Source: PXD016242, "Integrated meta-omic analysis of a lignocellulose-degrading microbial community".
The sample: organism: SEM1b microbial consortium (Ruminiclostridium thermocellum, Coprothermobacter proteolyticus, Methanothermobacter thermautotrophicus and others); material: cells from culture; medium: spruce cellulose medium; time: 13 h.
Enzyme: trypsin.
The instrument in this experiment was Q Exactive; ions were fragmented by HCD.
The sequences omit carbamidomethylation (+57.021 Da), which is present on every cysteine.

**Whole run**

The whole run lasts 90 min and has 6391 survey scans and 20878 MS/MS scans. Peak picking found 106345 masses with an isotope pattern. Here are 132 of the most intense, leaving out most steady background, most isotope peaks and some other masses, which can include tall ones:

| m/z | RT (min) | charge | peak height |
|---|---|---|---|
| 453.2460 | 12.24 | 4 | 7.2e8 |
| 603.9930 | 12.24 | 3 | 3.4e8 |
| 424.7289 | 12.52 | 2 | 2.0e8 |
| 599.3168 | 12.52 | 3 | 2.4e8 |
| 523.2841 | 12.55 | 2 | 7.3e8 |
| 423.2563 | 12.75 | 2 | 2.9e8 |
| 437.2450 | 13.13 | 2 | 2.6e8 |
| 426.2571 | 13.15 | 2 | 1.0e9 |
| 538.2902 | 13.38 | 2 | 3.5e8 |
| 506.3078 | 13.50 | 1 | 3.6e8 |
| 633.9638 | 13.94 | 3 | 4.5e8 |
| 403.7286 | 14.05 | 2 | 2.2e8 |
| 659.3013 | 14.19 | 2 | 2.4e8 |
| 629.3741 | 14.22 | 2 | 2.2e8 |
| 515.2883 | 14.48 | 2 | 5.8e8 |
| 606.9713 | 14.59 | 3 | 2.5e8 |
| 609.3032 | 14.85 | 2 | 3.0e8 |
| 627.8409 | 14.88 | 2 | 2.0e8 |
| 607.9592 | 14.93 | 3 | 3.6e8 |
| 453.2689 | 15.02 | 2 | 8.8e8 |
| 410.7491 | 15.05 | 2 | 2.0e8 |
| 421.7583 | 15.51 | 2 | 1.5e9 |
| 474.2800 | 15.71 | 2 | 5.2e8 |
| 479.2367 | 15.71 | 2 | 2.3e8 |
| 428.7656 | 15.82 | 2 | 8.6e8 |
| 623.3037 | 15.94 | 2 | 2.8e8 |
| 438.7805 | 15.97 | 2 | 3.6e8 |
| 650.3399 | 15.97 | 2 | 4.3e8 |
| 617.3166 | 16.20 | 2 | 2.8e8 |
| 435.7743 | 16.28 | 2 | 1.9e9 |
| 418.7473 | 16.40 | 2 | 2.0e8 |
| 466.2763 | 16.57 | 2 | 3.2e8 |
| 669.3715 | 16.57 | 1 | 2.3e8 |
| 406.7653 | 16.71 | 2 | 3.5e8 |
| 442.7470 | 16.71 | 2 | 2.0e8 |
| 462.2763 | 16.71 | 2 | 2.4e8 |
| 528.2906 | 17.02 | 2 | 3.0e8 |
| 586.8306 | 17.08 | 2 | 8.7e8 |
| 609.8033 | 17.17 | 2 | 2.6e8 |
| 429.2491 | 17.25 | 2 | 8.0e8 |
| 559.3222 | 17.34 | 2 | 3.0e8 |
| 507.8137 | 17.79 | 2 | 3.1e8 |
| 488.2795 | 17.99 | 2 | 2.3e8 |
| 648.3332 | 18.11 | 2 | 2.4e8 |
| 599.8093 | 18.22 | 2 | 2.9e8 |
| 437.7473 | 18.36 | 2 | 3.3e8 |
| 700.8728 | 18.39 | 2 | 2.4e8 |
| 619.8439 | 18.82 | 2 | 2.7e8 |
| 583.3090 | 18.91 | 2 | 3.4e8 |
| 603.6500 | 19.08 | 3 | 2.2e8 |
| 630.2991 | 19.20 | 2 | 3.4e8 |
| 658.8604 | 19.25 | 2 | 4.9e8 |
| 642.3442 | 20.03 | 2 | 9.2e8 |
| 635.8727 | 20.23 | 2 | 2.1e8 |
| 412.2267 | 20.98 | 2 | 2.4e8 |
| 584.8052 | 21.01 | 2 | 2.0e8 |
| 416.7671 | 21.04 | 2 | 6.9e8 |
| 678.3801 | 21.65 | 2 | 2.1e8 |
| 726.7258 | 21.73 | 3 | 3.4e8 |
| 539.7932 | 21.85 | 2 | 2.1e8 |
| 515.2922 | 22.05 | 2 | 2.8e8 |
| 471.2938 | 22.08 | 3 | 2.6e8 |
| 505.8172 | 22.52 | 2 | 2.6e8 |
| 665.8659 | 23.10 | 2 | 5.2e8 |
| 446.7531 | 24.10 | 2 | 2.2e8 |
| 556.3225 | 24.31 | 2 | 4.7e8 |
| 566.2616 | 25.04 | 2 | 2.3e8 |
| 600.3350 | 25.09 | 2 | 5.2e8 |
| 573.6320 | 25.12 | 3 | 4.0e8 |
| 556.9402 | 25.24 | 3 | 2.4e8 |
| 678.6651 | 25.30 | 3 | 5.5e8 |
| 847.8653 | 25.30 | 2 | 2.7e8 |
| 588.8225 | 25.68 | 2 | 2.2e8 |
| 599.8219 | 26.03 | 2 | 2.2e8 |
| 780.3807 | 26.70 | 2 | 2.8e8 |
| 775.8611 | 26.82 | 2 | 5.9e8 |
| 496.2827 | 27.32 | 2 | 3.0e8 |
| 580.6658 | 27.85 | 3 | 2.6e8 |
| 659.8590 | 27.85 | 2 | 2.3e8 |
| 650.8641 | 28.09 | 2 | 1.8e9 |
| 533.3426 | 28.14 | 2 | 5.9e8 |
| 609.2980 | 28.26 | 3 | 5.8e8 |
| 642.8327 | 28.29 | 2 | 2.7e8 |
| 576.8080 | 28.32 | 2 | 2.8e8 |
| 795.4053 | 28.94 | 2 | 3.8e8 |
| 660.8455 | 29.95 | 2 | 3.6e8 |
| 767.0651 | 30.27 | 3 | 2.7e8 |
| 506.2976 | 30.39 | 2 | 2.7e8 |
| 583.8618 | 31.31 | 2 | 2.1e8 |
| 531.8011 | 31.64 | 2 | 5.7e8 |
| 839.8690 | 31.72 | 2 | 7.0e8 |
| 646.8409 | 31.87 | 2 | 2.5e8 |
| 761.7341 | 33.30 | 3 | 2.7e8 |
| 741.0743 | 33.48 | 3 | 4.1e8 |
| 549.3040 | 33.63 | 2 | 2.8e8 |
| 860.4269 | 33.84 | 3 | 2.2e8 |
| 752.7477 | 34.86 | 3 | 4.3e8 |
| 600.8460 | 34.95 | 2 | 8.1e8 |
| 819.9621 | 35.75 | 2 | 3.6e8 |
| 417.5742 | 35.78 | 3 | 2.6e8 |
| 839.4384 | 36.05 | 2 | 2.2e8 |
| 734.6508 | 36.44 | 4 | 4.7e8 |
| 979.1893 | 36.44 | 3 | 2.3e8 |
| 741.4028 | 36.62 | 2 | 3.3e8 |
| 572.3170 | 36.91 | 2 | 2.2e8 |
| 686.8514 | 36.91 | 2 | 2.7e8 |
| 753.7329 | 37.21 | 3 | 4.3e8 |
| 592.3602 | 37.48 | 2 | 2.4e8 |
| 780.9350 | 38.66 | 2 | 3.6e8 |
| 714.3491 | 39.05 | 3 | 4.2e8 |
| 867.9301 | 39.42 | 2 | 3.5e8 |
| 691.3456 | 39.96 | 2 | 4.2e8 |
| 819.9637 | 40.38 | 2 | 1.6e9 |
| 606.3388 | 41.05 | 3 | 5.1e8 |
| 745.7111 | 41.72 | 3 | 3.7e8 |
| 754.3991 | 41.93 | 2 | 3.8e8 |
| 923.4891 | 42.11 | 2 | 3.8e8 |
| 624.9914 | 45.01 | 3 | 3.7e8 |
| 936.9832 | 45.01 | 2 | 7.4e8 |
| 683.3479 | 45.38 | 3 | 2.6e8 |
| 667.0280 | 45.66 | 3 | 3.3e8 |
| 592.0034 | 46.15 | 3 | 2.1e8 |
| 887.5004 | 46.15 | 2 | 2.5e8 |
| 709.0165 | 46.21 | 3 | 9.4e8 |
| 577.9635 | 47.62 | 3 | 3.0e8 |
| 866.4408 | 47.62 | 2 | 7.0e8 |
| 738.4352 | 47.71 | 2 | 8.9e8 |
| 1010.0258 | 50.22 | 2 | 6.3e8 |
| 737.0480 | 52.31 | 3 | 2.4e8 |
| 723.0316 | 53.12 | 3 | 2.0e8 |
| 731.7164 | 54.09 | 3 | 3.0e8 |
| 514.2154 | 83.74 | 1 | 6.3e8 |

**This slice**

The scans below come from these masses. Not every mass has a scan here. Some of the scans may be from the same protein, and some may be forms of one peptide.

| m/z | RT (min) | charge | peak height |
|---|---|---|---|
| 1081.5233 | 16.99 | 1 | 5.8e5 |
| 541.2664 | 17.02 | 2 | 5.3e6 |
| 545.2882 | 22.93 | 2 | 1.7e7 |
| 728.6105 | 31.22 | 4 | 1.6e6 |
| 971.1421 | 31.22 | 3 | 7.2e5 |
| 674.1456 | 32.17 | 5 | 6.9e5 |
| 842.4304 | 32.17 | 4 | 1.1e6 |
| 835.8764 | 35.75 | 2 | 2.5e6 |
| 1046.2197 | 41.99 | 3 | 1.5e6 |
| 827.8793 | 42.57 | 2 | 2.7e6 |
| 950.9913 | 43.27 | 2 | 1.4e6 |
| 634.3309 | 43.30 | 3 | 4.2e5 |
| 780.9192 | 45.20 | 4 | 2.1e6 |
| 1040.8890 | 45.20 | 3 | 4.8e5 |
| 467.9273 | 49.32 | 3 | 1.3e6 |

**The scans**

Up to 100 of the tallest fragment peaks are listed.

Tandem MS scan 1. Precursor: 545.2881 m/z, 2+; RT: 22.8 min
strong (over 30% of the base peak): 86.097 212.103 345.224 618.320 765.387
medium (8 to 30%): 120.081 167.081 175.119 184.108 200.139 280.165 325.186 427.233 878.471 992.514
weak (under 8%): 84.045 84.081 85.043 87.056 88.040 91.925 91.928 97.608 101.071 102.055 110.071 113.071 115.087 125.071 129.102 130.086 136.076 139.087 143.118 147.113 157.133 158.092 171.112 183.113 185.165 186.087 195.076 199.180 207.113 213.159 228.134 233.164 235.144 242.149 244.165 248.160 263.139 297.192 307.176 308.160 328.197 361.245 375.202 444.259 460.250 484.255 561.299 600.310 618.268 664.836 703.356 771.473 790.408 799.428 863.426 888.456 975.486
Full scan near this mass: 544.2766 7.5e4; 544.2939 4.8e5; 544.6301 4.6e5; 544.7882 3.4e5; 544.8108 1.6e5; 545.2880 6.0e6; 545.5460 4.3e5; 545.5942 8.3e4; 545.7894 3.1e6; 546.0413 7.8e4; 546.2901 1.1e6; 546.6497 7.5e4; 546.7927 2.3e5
Peak identities:
86.097	immonium L/I
87.056	immonium N
88.040	immonium D
120.081	immonium F
143.118	internal-GI-CO
158.092	y1-NH3
171.112	internal-GI
175.119	y1
184.108	a2
195.076	b2-NH3
200.139	internal-NL-CO
212.103	b2
228.134	internal-NL
297.192	a3
307.176	b3-H2O
308.160	b3-NH3
325.186	b3
328.197	y3-NH3
345.224	y3
375.202	internal-NLF
460.250	y4
561.299	y5
600.310	y6-H2O
618.320	y6
765.387	y7
878.471	y8
975.486	y9-NH3
992.514	y9
Candidates:
1. PNLFGTDGIR [confident]

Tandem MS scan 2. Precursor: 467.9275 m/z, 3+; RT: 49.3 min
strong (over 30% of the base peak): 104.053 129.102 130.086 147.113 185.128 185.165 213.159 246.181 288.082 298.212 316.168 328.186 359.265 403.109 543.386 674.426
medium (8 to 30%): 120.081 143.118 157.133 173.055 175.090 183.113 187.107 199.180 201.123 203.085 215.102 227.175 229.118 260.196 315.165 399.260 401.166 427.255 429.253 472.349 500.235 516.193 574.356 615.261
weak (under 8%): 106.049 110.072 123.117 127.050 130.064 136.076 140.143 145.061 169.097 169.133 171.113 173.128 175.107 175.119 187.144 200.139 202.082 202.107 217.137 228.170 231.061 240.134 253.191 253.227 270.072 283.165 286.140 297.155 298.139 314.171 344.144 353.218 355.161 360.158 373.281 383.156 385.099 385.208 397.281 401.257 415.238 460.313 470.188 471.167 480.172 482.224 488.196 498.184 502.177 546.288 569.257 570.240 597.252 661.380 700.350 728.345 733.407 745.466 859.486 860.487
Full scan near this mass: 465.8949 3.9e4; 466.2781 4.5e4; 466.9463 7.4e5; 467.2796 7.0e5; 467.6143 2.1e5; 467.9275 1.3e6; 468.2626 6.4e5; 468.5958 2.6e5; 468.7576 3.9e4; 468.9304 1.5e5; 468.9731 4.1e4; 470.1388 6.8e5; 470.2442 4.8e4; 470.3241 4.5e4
Peak identities:
104.053	immonium M
129.102	y1-H2O
130.086	y1-NH3
145.061	internal-DG-CO
147.113	y1
157.133	internal-AI-CO
173.055	internal-DG
175.090	internal-MA-CO
185.128	internal-AI
185.165	a2
199.180	internal-II-CO
201.123	internal-LD-CO
203.085	internal-MA
213.159	b2
227.175	internal-II
228.170	y2-H2O
229.118	internal-LD
231.061	internal-DD
246.181	y2
286.140	internal-LDG
288.082	internal-DGD
298.212	internal-AII
316.168	internal-LMA
328.186	b3
344.144	internal-DDL
359.265	y3
360.158	internal-DLM
385.208	b4
397.281	internal-AIIV
401.166	internal-LDGD
403.109	internal-DGDD
429.253	internal-LMAI
472.349	y4
482.224	b5-H2O
500.235	b5
543.386	y5
597.252	b6-H2O
615.261	b6
674.426	y6
700.350	a7
728.345	b7
Candidates:
1. VLDGDDLMAIIVK [confident]

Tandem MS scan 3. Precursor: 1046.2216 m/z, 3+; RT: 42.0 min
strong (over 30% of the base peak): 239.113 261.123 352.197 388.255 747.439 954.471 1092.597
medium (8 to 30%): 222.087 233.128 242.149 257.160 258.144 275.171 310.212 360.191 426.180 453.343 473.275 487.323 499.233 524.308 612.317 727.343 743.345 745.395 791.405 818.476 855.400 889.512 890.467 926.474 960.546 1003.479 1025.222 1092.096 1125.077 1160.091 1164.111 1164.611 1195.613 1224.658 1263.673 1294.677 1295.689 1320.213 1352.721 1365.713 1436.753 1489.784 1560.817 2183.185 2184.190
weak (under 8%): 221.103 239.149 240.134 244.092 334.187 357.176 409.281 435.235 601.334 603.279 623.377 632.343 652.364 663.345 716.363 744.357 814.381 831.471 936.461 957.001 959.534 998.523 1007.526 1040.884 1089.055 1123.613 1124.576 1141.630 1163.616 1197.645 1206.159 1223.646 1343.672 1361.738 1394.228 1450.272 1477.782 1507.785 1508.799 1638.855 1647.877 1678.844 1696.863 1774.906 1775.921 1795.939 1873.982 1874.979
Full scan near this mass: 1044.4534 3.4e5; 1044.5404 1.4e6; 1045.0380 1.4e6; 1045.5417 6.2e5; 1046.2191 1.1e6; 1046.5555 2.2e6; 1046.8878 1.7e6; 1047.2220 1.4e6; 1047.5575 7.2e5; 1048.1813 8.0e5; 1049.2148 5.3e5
Peak identities:
221.103	b2-H2O
233.128	internal-PY-CO
239.113	b2
240.134	internal-AAP
242.149	internal-LQ
244.092	internal-DQ
257.160	y2-H2O
258.144	y2-NH3
261.123	internal-PY
275.171	y2
310.212	internal-VPL
334.187	b3-H2O
352.197	b3
357.176	internal-LDQ
360.191	internal-PYV
388.255	y3
409.281	internal-VPLV
435.235	b4-CH4SO
473.275	internal-PYVL
487.323	y4
499.233	b4
524.308	internal-PLVVD
601.334	internal-PYVLQ
612.317	b5
623.377	internal-PLVVDV
632.343	b11(2+)
663.345	b6-CH4SO
727.343	b6
745.395	y14(2+)
747.439	y6
791.405	b7-CH4SO
818.476	y7
855.400	b7
889.512	y8
890.467	b8-CH4SO
926.474	a8
936.461	b8-H2O
954.471	b8
957.001	b18(2+)
960.546	y9
998.523	b19-H2O(2+)
1007.526	b19(2+)
1089.055	b20(2+)
1092.096	y21(2+)
1092.597	y21(2+) 13C
1123.613	y10
1124.576	b21(2+)
1125.077	b21(2+) 13C
1141.630	y22(2+)
1160.091	b22(2+)
1164.611	b10
1195.613	b23(2+)
1224.658	y11
1263.673	b11
1295.689	y12
1352.721	y13
1477.782	b13
1489.784	y14
1560.817	y15
1647.877	b15
1774.906	y17
1775.921	y17 13C
1873.982	y18
1874.979	y18 13C
2183.185	y21
2184.190	y21 13C
Candidates:
1. THLM[Oxidation]LDQVPLVVDVAHGATYAAAPYVLQK [confident]

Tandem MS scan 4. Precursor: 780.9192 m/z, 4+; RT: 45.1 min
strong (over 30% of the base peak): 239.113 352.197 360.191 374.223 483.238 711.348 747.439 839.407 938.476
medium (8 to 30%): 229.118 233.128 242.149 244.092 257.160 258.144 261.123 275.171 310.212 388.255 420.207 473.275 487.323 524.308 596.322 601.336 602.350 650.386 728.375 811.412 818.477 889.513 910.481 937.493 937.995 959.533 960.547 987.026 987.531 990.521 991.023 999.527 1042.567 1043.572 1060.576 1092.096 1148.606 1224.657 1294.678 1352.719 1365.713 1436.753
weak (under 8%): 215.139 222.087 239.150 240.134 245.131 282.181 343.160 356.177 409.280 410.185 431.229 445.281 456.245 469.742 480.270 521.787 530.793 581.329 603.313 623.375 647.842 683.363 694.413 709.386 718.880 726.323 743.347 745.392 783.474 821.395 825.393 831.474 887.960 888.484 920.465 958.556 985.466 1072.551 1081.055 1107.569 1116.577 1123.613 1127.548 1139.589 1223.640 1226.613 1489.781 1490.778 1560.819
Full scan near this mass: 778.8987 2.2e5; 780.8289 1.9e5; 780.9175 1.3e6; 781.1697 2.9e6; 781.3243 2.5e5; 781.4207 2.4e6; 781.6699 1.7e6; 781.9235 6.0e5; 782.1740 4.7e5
Relative to scan 3, this peptide measures about 16.00 Da lighter. Recurring here: that scan's y8, y9, y10, y11, y13, y14, y14(2+) and y21(2+). Moved by the same mass: scan 3's b4 to 483.238, b5 to 596.322, b6 to 711.348, b7 to 839.407, b8 to 938.476.
Peak identities:
229.118	internal-LD
233.128	internal-PY-CO
239.113	b2
240.134	internal-AAP
242.149	internal-LQ
244.092	internal-DQ
245.131	internal-LM
257.160	y2-H2O
258.144	y2-NH3
261.123	internal-PY
275.171	y2
310.212	internal-VPL
343.160	internal-DQV
352.197	b3
356.177	b6(2+)
360.191	internal-PYV
374.223	y6(2+)
388.255	y3
409.280	internal-VPLV
420.207	b7(2+)
431.229	internal-APYV
456.245	internal-LDQV
469.742	b8(2+)
473.275	internal-PYVL
483.238	b4
487.323	y4
524.308	internal-PLVVD
596.322	b5
601.336	internal-PYVLQ
623.375	internal-PLVVDV
650.386	y5
711.348	b6
745.392	y14(2+)
747.439	y6
811.412	a7
818.477	y7
821.395	b7-H2O
839.407	b7
887.960	y17(2+)
889.513	y8
910.481	a8
920.465	b8-H2O
937.493	y18(2+)
937.995	y18(2+) 13C
938.476	b8
960.547	y9
987.026	y19(2+)
987.531	y19(2+) 13C
990.521	b19-H2O(2+)
991.023	b19-H2O(2+) 13C
999.527	b19(2+)
1043.572	y20(2+)
1072.551	b20-NH3(2+)
1081.055	b20(2+)
1092.096	y21(2+)
1107.569	b21-H2O(2+)
1116.577	b21(2+)
1123.613	y10
1148.606	b10
1224.657	y11
1352.719	y13
1489.781	y14
1490.778	y14 13C
1560.819	p(2+)
Candidates:
1. THLMLDQVPLVVDVAHGATYAAAPYVLQK [confident]

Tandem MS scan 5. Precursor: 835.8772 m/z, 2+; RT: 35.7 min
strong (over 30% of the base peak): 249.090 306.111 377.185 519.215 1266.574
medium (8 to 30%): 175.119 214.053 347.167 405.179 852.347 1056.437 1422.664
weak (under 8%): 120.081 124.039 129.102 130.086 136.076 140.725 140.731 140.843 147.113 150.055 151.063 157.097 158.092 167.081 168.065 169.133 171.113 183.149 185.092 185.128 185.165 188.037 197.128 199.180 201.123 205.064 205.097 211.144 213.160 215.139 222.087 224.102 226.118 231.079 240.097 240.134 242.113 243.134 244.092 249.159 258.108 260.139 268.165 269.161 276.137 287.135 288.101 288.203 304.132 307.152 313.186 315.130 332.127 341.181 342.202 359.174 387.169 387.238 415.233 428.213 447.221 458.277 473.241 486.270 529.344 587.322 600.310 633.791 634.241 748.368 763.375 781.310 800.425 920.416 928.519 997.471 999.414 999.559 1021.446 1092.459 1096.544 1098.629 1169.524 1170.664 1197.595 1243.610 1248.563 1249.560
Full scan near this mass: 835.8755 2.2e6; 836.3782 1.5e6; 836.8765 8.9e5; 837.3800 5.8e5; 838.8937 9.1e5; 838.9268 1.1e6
Peak identities:
120.081	immonium F
129.102	internal-GV-CO
157.097	internal-GV
158.092	y1-NH3
169.133	internal-VP-CO
171.113	internal-LG
175.119	y1
183.149	internal-PL-CO
185.092	b2-CH4SO
197.128	internal-VP
205.064	internal-M[Oxidation]G
205.097	internal-GF
211.144	internal-PL
231.079	b2-H2O
242.113	b3-CH4SO
249.090	b2
268.165	internal-PLG
288.101	b3-H2O
304.132	internal-M[Oxidation]GV
306.111	b3
341.181	b4-CH4SO
347.167	y3
377.185	a4
387.169	b4-H2O
405.179	b4
415.233	internal-PLGF
486.270	internal-PLGFA
519.215	y5
633.791	y12(2+)
634.241	y6
781.310	y7
852.347	y8
999.414	y9
1056.437	y10
1169.524	y11
1248.563	y12-H2O
1249.560	y12-H2O 13C
1266.574	y12
1422.664	y14
Candidates:
1. TM[Oxidation]GVPLGFAFDGDGDR [confident]

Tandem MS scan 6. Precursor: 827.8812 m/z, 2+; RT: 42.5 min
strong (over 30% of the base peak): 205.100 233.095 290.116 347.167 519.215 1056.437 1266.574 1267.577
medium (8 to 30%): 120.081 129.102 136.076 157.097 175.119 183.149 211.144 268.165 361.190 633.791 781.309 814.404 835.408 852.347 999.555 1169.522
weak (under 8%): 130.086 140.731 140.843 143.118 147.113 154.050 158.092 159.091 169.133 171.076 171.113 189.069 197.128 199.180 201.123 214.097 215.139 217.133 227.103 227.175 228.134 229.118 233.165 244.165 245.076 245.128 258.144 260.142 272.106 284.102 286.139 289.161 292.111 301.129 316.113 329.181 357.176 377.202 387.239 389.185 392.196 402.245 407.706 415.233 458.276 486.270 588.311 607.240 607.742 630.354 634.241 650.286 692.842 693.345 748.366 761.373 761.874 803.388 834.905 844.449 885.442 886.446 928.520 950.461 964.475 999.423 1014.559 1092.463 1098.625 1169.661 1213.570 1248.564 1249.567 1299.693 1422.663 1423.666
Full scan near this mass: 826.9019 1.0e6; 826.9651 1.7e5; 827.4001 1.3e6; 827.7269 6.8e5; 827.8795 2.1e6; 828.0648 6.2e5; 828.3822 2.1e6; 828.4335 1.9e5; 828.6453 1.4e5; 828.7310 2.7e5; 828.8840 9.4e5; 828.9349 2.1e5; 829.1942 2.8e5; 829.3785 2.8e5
Relative to scan 5, the neutral mass is about 15.99 Da lighter. The peaks in common include scan 5's y7, y8, y9, y10, y11, y12, y12(2+) and y14. Shifted by that mass: scan 5's b2 to 233.095, b3 to 290.116, b4 to 389.185.
Peak identities:
120.081	immonium F
129.102	internal-GV-CO
143.118	internal-LG-CO
157.097	internal-GV
158.092	y1-NH3
169.133	internal-VP-CO
171.113	internal-LG
175.119	y1
183.149	internal-PL-CO
189.069	internal-MG
197.128	internal-VP
205.100	a2
211.144	internal-PL
233.095	b2
268.165	internal-PLG
272.106	b3-H2O
290.116	b3
347.167	y3
361.190	a4
389.185	b4
415.233	internal-PLGF
486.270	internal-PLGFA
519.215	y5
633.791	y12(2+)
634.241	y6
781.309	y7
852.347	y8
999.423	y9
1056.437	y10
1169.522	y11
1248.564	y12-H2O
1249.567	y12-H2O 13C
1266.574	y12
1267.577	y12 13C
1422.663	y14
1423.666	y14 13C
Candidates:
1. TMGVPLGFAFDGDGDR [confident]

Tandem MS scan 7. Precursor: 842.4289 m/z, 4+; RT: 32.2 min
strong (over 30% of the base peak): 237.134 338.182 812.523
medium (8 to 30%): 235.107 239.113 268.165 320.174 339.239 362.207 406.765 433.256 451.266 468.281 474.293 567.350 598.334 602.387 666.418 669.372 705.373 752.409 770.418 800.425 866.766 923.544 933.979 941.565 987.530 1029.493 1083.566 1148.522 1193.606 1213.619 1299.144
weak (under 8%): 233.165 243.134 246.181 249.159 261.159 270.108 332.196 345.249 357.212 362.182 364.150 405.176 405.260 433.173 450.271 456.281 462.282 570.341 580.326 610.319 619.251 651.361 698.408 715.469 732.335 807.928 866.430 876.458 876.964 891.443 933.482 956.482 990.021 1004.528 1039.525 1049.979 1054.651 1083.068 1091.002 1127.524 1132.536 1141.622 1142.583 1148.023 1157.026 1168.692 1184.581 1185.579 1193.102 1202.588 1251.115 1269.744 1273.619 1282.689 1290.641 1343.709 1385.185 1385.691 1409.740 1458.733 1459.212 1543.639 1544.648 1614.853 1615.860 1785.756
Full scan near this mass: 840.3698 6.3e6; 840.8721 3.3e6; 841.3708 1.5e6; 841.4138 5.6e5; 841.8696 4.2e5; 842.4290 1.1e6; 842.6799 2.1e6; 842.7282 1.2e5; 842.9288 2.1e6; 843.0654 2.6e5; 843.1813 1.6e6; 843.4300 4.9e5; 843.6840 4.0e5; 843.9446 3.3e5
Peak identities:
233.165	internal-LF-CO
237.134	b2
239.113	internal-HT
243.134	internal-LE
246.181	y2
261.159	internal-LF
270.108	internal-PDG
320.174	b3-H2O
332.196	internal-LFA
338.182	b3
339.239	internal-PLK
345.249	y3
357.212	internal-KEV
362.207	internal-TLF
406.765	y7(2+)
433.173	internal-PDGY
433.256	b4-H2O
451.266	b4
456.281	y4-H2O
462.282	y8-H2O(2+)
468.281	internal-EPLK
474.293	y4
567.350	internal-PLKEV
570.341	a5
580.326	b5-H2O
598.334	b5
602.387	y5
619.251	internal-PDGYW
651.361	b6-H2O
666.418	internal-PLKEVV
669.372	b6
715.469	y6
732.335	internal-PDGYWI
752.409	b7-H2O
770.418	b7
807.928	y15(2+)
812.523	y7
866.430	y23(3+)
866.766	y23(3+) 13C
876.458	y16(2+)
876.964	y16(2+) 13C
933.482	y17(2+)
933.979	y17(2+) 13C
941.565	y8
990.021	y18(2+)
1039.525	b10
1054.651	y9
1083.068	y19(2+)
1083.566	y19(2+) 13C
1091.002	b20-H2O(2+)
1148.023	b21-H2O(2+)
1148.522	b21-NH3(2+)
1157.026	b21(2+)
1168.692	y10
1184.581	b11-H2O
1185.579	b11-H2O 13C
1193.102	y21(2+)
1193.606	y21(2+) 13C
1202.588	b11
1269.744	y11
1290.641	y23-NH3(2+)
1299.144	y23(2+)
1385.185	y25(2+)
1385.691	y25(2+) 13C
1458.733	y26(2+)
1614.853	y15
1615.860	y15 13C
Candidates:
1. VHTLFATPDGYWINHGCGATNLEPLKEVVK [confident]

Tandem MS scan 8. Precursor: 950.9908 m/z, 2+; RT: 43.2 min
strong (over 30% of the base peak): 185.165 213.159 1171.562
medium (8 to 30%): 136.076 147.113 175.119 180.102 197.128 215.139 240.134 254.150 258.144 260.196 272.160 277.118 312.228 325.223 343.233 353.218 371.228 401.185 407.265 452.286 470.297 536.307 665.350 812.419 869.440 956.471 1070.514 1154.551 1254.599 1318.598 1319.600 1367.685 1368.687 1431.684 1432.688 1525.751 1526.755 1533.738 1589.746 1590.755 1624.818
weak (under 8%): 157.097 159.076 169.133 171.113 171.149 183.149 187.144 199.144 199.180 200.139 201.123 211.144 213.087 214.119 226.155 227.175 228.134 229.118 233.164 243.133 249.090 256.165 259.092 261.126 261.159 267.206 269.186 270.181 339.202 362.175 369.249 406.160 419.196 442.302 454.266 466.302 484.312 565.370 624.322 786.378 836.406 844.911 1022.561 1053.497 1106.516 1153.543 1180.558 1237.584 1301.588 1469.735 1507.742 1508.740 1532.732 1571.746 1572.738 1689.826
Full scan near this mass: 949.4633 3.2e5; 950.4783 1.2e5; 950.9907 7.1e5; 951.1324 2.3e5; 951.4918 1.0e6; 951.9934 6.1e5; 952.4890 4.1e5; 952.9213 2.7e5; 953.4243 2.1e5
Peak identities:
147.113	y1
157.097	internal-VG
159.076	internal-GT
171.149	internal-VV-CO
185.165	a2
187.144	internal-TL-CO
197.128	internal-TL-H2O
199.144	internal-VV
213.159	b2
215.139	internal-TL
233.164	internal-FL-CO
240.134	internal-VGT-H2O
249.090	internal-M[Oxidation]T
254.150	internal-GTL-H2O
256.165	internal-VVG
258.144	internal-VGT
259.092	internal-EE
260.196	y2
261.126	internal-LM[Oxidation]
261.159	internal-FL
272.160	internal-GTL
277.118	internal-FE
312.228	b3
362.175	internal-TLM[Oxidation]
369.249	b4
371.228	internal-VGTL
406.160	internal-FEE
407.265	y3
419.196	internal-GTLM[Oxidation]
442.302	a5
452.286	b5-H2O
470.297	b5
536.307	y4
565.370	b6-H2O
665.350	y5
786.378	y14-H2O(2+)
812.419	y6
836.406	y15-NH3(2+)
844.911	y15(2+)
869.440	y7
956.471	y8
1053.497	y9-NH3
1070.514	y9
1153.543	y10-H2O
1171.562	y10
1254.599	y11-CH4SO
1318.598	y11
1319.600	y11 13C
1367.685	y12-CH4SO
1368.687	y12-CH4SO 13C
1431.684	y12
1432.688	y12 13C
1525.751	y14-CH4SO
1532.732	y13
1571.746	y14-H2O
1572.738	y14-H2O 13C
1589.746	y14
1590.755	y14 13C
1624.818	y15-CH4SO
Candidates:
1. LVVGTLM[Oxidation]TNSGFEEFLK [confident]

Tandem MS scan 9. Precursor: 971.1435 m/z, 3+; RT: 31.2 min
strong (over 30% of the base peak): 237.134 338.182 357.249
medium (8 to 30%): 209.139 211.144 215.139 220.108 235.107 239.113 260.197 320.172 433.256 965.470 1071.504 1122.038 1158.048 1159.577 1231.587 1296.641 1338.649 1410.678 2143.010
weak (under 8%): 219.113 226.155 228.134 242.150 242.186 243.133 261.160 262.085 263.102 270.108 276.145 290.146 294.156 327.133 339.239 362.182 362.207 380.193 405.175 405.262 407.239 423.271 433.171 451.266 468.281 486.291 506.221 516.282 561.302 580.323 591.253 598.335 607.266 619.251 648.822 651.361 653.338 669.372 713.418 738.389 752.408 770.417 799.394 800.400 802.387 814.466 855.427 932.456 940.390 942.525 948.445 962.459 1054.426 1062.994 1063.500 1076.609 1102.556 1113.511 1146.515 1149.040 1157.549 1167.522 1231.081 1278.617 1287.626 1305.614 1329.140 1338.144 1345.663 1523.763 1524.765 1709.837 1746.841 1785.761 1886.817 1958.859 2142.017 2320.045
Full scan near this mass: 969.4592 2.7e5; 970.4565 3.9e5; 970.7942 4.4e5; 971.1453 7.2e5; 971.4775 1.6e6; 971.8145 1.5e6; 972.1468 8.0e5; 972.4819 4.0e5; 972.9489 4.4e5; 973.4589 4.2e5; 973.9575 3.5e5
Compared with scan 7, this peptide measures about 455.28 Da lighter. Recurring here: that scan's b2, b3, b4, b5, b6 and b7. Moved by the same mass: scan 7's y6 to 260.197 (y2 here), y7 to 357.249 (y3 here), y8 to 486.291 (y4 here), y10 to 713.418 (y6 here), y11 to 814.466 (y7 here).
Peak identities:
209.139	a2
211.144	internal-PL
215.139	internal-TL
219.113	internal-FA
228.134	internal-IN
237.134	b2
239.113	internal-HT
242.186	y2-H2O
243.133	internal-LE
260.197	y2
261.160	internal-LF
270.108	internal-PDG
320.172	b3-H2O
338.182	b3
339.239	y3-H2O
357.249	y3
362.207	internal-TLF
423.271	a4
433.171	internal-PDGY
433.256	b4-H2O
451.266	b4
468.281	y4-H2O
486.291	y4
580.323	b5-H2O
598.335	b5
619.251	internal-PDGYW
648.822	y12(2+)
651.361	b6-H2O
669.372	b6
713.418	y6
752.408	b7-H2O
770.417	b7
799.394	b14-H2O(2+)
814.466	y7
855.427	y15(2+)
942.525	y9
965.470	y17(2+)
1062.994	y19-NH3(2+)
1063.500	y19-NH3(2+) 13C
1071.504	y19(2+)
1102.556	y10
1113.511	y20-NH3(2+)
1122.038	y20(2+)
1149.040	y21-NH3(2+)
1157.549	y21(2+)
1158.048	y21(2+) 13C
1159.577	y11
1231.081	y22(2+)
1231.587	y22(2+) 13C
1278.617	y12-H2O
1287.626	y23(2+)
1296.641	y12
1329.140	y24-H2O(2+)
1338.144	y24(2+)
1338.649	y24(2+) 13C
1410.678	y13
1523.763	y14
1524.765	y14 13C
1709.837	y15
2142.017	y19
2143.010	y19 13C
Candidates:
1. VHTLFATPDGYWINHGCGATNLEPLK [confident]

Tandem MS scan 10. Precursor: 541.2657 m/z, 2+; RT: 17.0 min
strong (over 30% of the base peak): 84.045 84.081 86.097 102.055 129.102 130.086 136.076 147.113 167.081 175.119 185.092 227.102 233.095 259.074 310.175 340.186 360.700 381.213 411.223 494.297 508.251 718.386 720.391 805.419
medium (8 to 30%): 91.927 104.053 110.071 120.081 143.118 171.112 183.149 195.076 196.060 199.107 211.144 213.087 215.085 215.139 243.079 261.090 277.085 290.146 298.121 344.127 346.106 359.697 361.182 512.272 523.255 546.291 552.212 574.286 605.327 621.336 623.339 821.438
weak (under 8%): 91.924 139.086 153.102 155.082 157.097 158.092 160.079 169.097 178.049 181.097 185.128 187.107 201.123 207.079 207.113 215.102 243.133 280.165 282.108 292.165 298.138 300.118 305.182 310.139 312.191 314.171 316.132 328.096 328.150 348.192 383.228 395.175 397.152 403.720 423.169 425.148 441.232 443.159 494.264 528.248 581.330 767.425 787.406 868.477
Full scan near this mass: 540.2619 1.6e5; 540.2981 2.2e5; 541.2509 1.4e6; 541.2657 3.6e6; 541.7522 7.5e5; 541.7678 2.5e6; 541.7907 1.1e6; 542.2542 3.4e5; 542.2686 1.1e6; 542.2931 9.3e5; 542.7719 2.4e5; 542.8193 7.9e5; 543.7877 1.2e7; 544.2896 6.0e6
Peak identities:
84.045	immonium E-H2O
84.081	immonium K-NH3
86.097	immonium L/I
102.055	a1
104.053	immonium M
129.102	y1-H2O
130.086	y1-NH3
136.076	immonium Y
147.113	y1
233.095	a2
243.079	b2-H2O
261.090	b2
292.165	y2-H2O
310.139	internal-TPE-H2O
310.175	y2
314.171	internal-ELA
328.150	internal-TPE
340.186	internal-PEL
344.127	b3-H2O
348.192	internal-LAY
360.700	y6(2+)
381.213	y3
411.223	y7(2+)
441.232	internal-TPEL
494.297	y4
574.286	internal-PELAY
605.327	y5-H2O
623.339	y5
720.391	y6
821.438	y7
Candidates:
1. EMTPELAYK [confident]

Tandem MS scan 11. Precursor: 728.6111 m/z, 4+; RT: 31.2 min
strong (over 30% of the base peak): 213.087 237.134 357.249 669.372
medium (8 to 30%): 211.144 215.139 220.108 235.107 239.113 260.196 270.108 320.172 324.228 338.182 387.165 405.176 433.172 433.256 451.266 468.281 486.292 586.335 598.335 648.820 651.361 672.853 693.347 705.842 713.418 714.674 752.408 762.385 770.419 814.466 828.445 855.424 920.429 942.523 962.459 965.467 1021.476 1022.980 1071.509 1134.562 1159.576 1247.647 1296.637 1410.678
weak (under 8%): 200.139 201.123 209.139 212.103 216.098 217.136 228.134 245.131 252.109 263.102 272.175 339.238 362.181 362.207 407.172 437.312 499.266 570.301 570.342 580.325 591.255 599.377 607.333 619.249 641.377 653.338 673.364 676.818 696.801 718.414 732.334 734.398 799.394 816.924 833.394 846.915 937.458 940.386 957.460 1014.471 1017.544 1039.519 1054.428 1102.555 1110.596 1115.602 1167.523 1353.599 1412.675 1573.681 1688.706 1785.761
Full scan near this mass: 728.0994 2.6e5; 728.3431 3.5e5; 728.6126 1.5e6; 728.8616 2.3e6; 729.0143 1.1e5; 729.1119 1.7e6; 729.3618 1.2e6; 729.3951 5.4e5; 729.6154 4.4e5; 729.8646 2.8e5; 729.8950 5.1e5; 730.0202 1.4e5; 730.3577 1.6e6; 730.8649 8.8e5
Same neutral mass as scan 9, in a different charge state and at about the same time. Recurring here: that scan's y10, y11, y12, y12(2+), y13, y15(2+), y17(2+) and y19(2+).
Peak identities:
200.139	internal-IN-CO
209.139	a2
211.144	internal-PL
213.087	internal-PD
215.139	internal-TL
216.098	internal-TN
228.134	internal-IN
237.134	b2
239.113	internal-HT
252.109	internal-NH
260.196	y2
270.108	internal-PDG
320.172	b3-H2O
338.182	b3
339.238	y3-H2O
357.249	y3
362.207	internal-TLF
407.172	internal-GYW
433.172	internal-PDGY
433.256	b4-H2O
451.266	b4
468.281	y4-H2O
486.292	y4
499.266	internal-HTLF
570.342	a5
580.325	b5-H2O
598.335	b5
599.377	y5
619.249	internal-PDGYW
641.377	a6
648.820	y12(2+)
651.361	b6-H2O
669.372	b6
705.842	y13(2+)
713.418	y6
714.674	y19(3+)
732.334	internal-PDGYWI
752.408	b7-H2O
762.385	y14(2+)
770.419	b7
799.394	b14-H2O(2+)
814.466	y7
846.915	y15-NH3(2+)
855.424	y15(2+)
942.523	y9
965.467	y17(2+)
1014.471	y18-NH3(2+)
1022.980	y18(2+)
1039.519	b10
1071.509	y19(2+)
1102.555	y10
1159.576	y11
1296.637	y12
1410.678	y13
Candidates:
1. VHTLFATPDGYWINHGCGATNLEPLK [confident]

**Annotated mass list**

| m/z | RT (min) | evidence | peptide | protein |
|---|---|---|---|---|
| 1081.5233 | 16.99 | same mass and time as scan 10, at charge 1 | EMTPELAYK | glmM |
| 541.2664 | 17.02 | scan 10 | EMTPELAYK | glmM |
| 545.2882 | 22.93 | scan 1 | PNLFGTDGIR | glmM |
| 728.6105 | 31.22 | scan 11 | VHTLFATPDGYWINHGCGATNLEPLK | glmM |
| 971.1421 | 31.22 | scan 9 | VHTLFATPDGYWINHGCGATNLEPLK | glmM |
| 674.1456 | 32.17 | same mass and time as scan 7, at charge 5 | VHTLFATPDGYWINHGCGATNLEPLKEVVK | glmM |
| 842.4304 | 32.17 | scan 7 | VHTLFATPDGYWINHGCGATNLEPLKEVVK | glmM |
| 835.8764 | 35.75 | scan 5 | TM[Oxidation]GVPLGFAFDGDGDR | glmM |
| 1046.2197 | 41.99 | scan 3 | THLM[Oxidation]LDQVPLVVDVAHGATYAAAPYVLQK | glmM |
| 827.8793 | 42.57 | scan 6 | TMGVPLGFAFDGDGDR | glmM |
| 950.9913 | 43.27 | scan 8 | LVVGTLM[Oxidation]TNSGFEEFLK | glmM |
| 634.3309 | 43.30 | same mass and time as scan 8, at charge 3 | LVVGTLM[Oxidation]TNSGFEEFLK | glmM |
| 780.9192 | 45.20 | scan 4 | THLMLDQVPLVVDVAHGATYAAAPYVLQK | glmM |
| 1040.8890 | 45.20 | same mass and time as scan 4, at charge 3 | THLMLDQVPLVVDVAHGATYAAAPYVLQK | glmM |
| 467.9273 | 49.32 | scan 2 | VLDGDDLMAIIVK | glmM |

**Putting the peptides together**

- Scans 1, 2, 3, 4, 5, 6, 7, 8, 9, 10 and 11: 8 peptides of Phosphoglucosamine mutase (glmM, B5Y9E8, Coprothermobacter proteolyticus). These scans cover residues 2-11, 17-25, 167-195, 200-245, 255-267 and 279-295 of its 448 residues.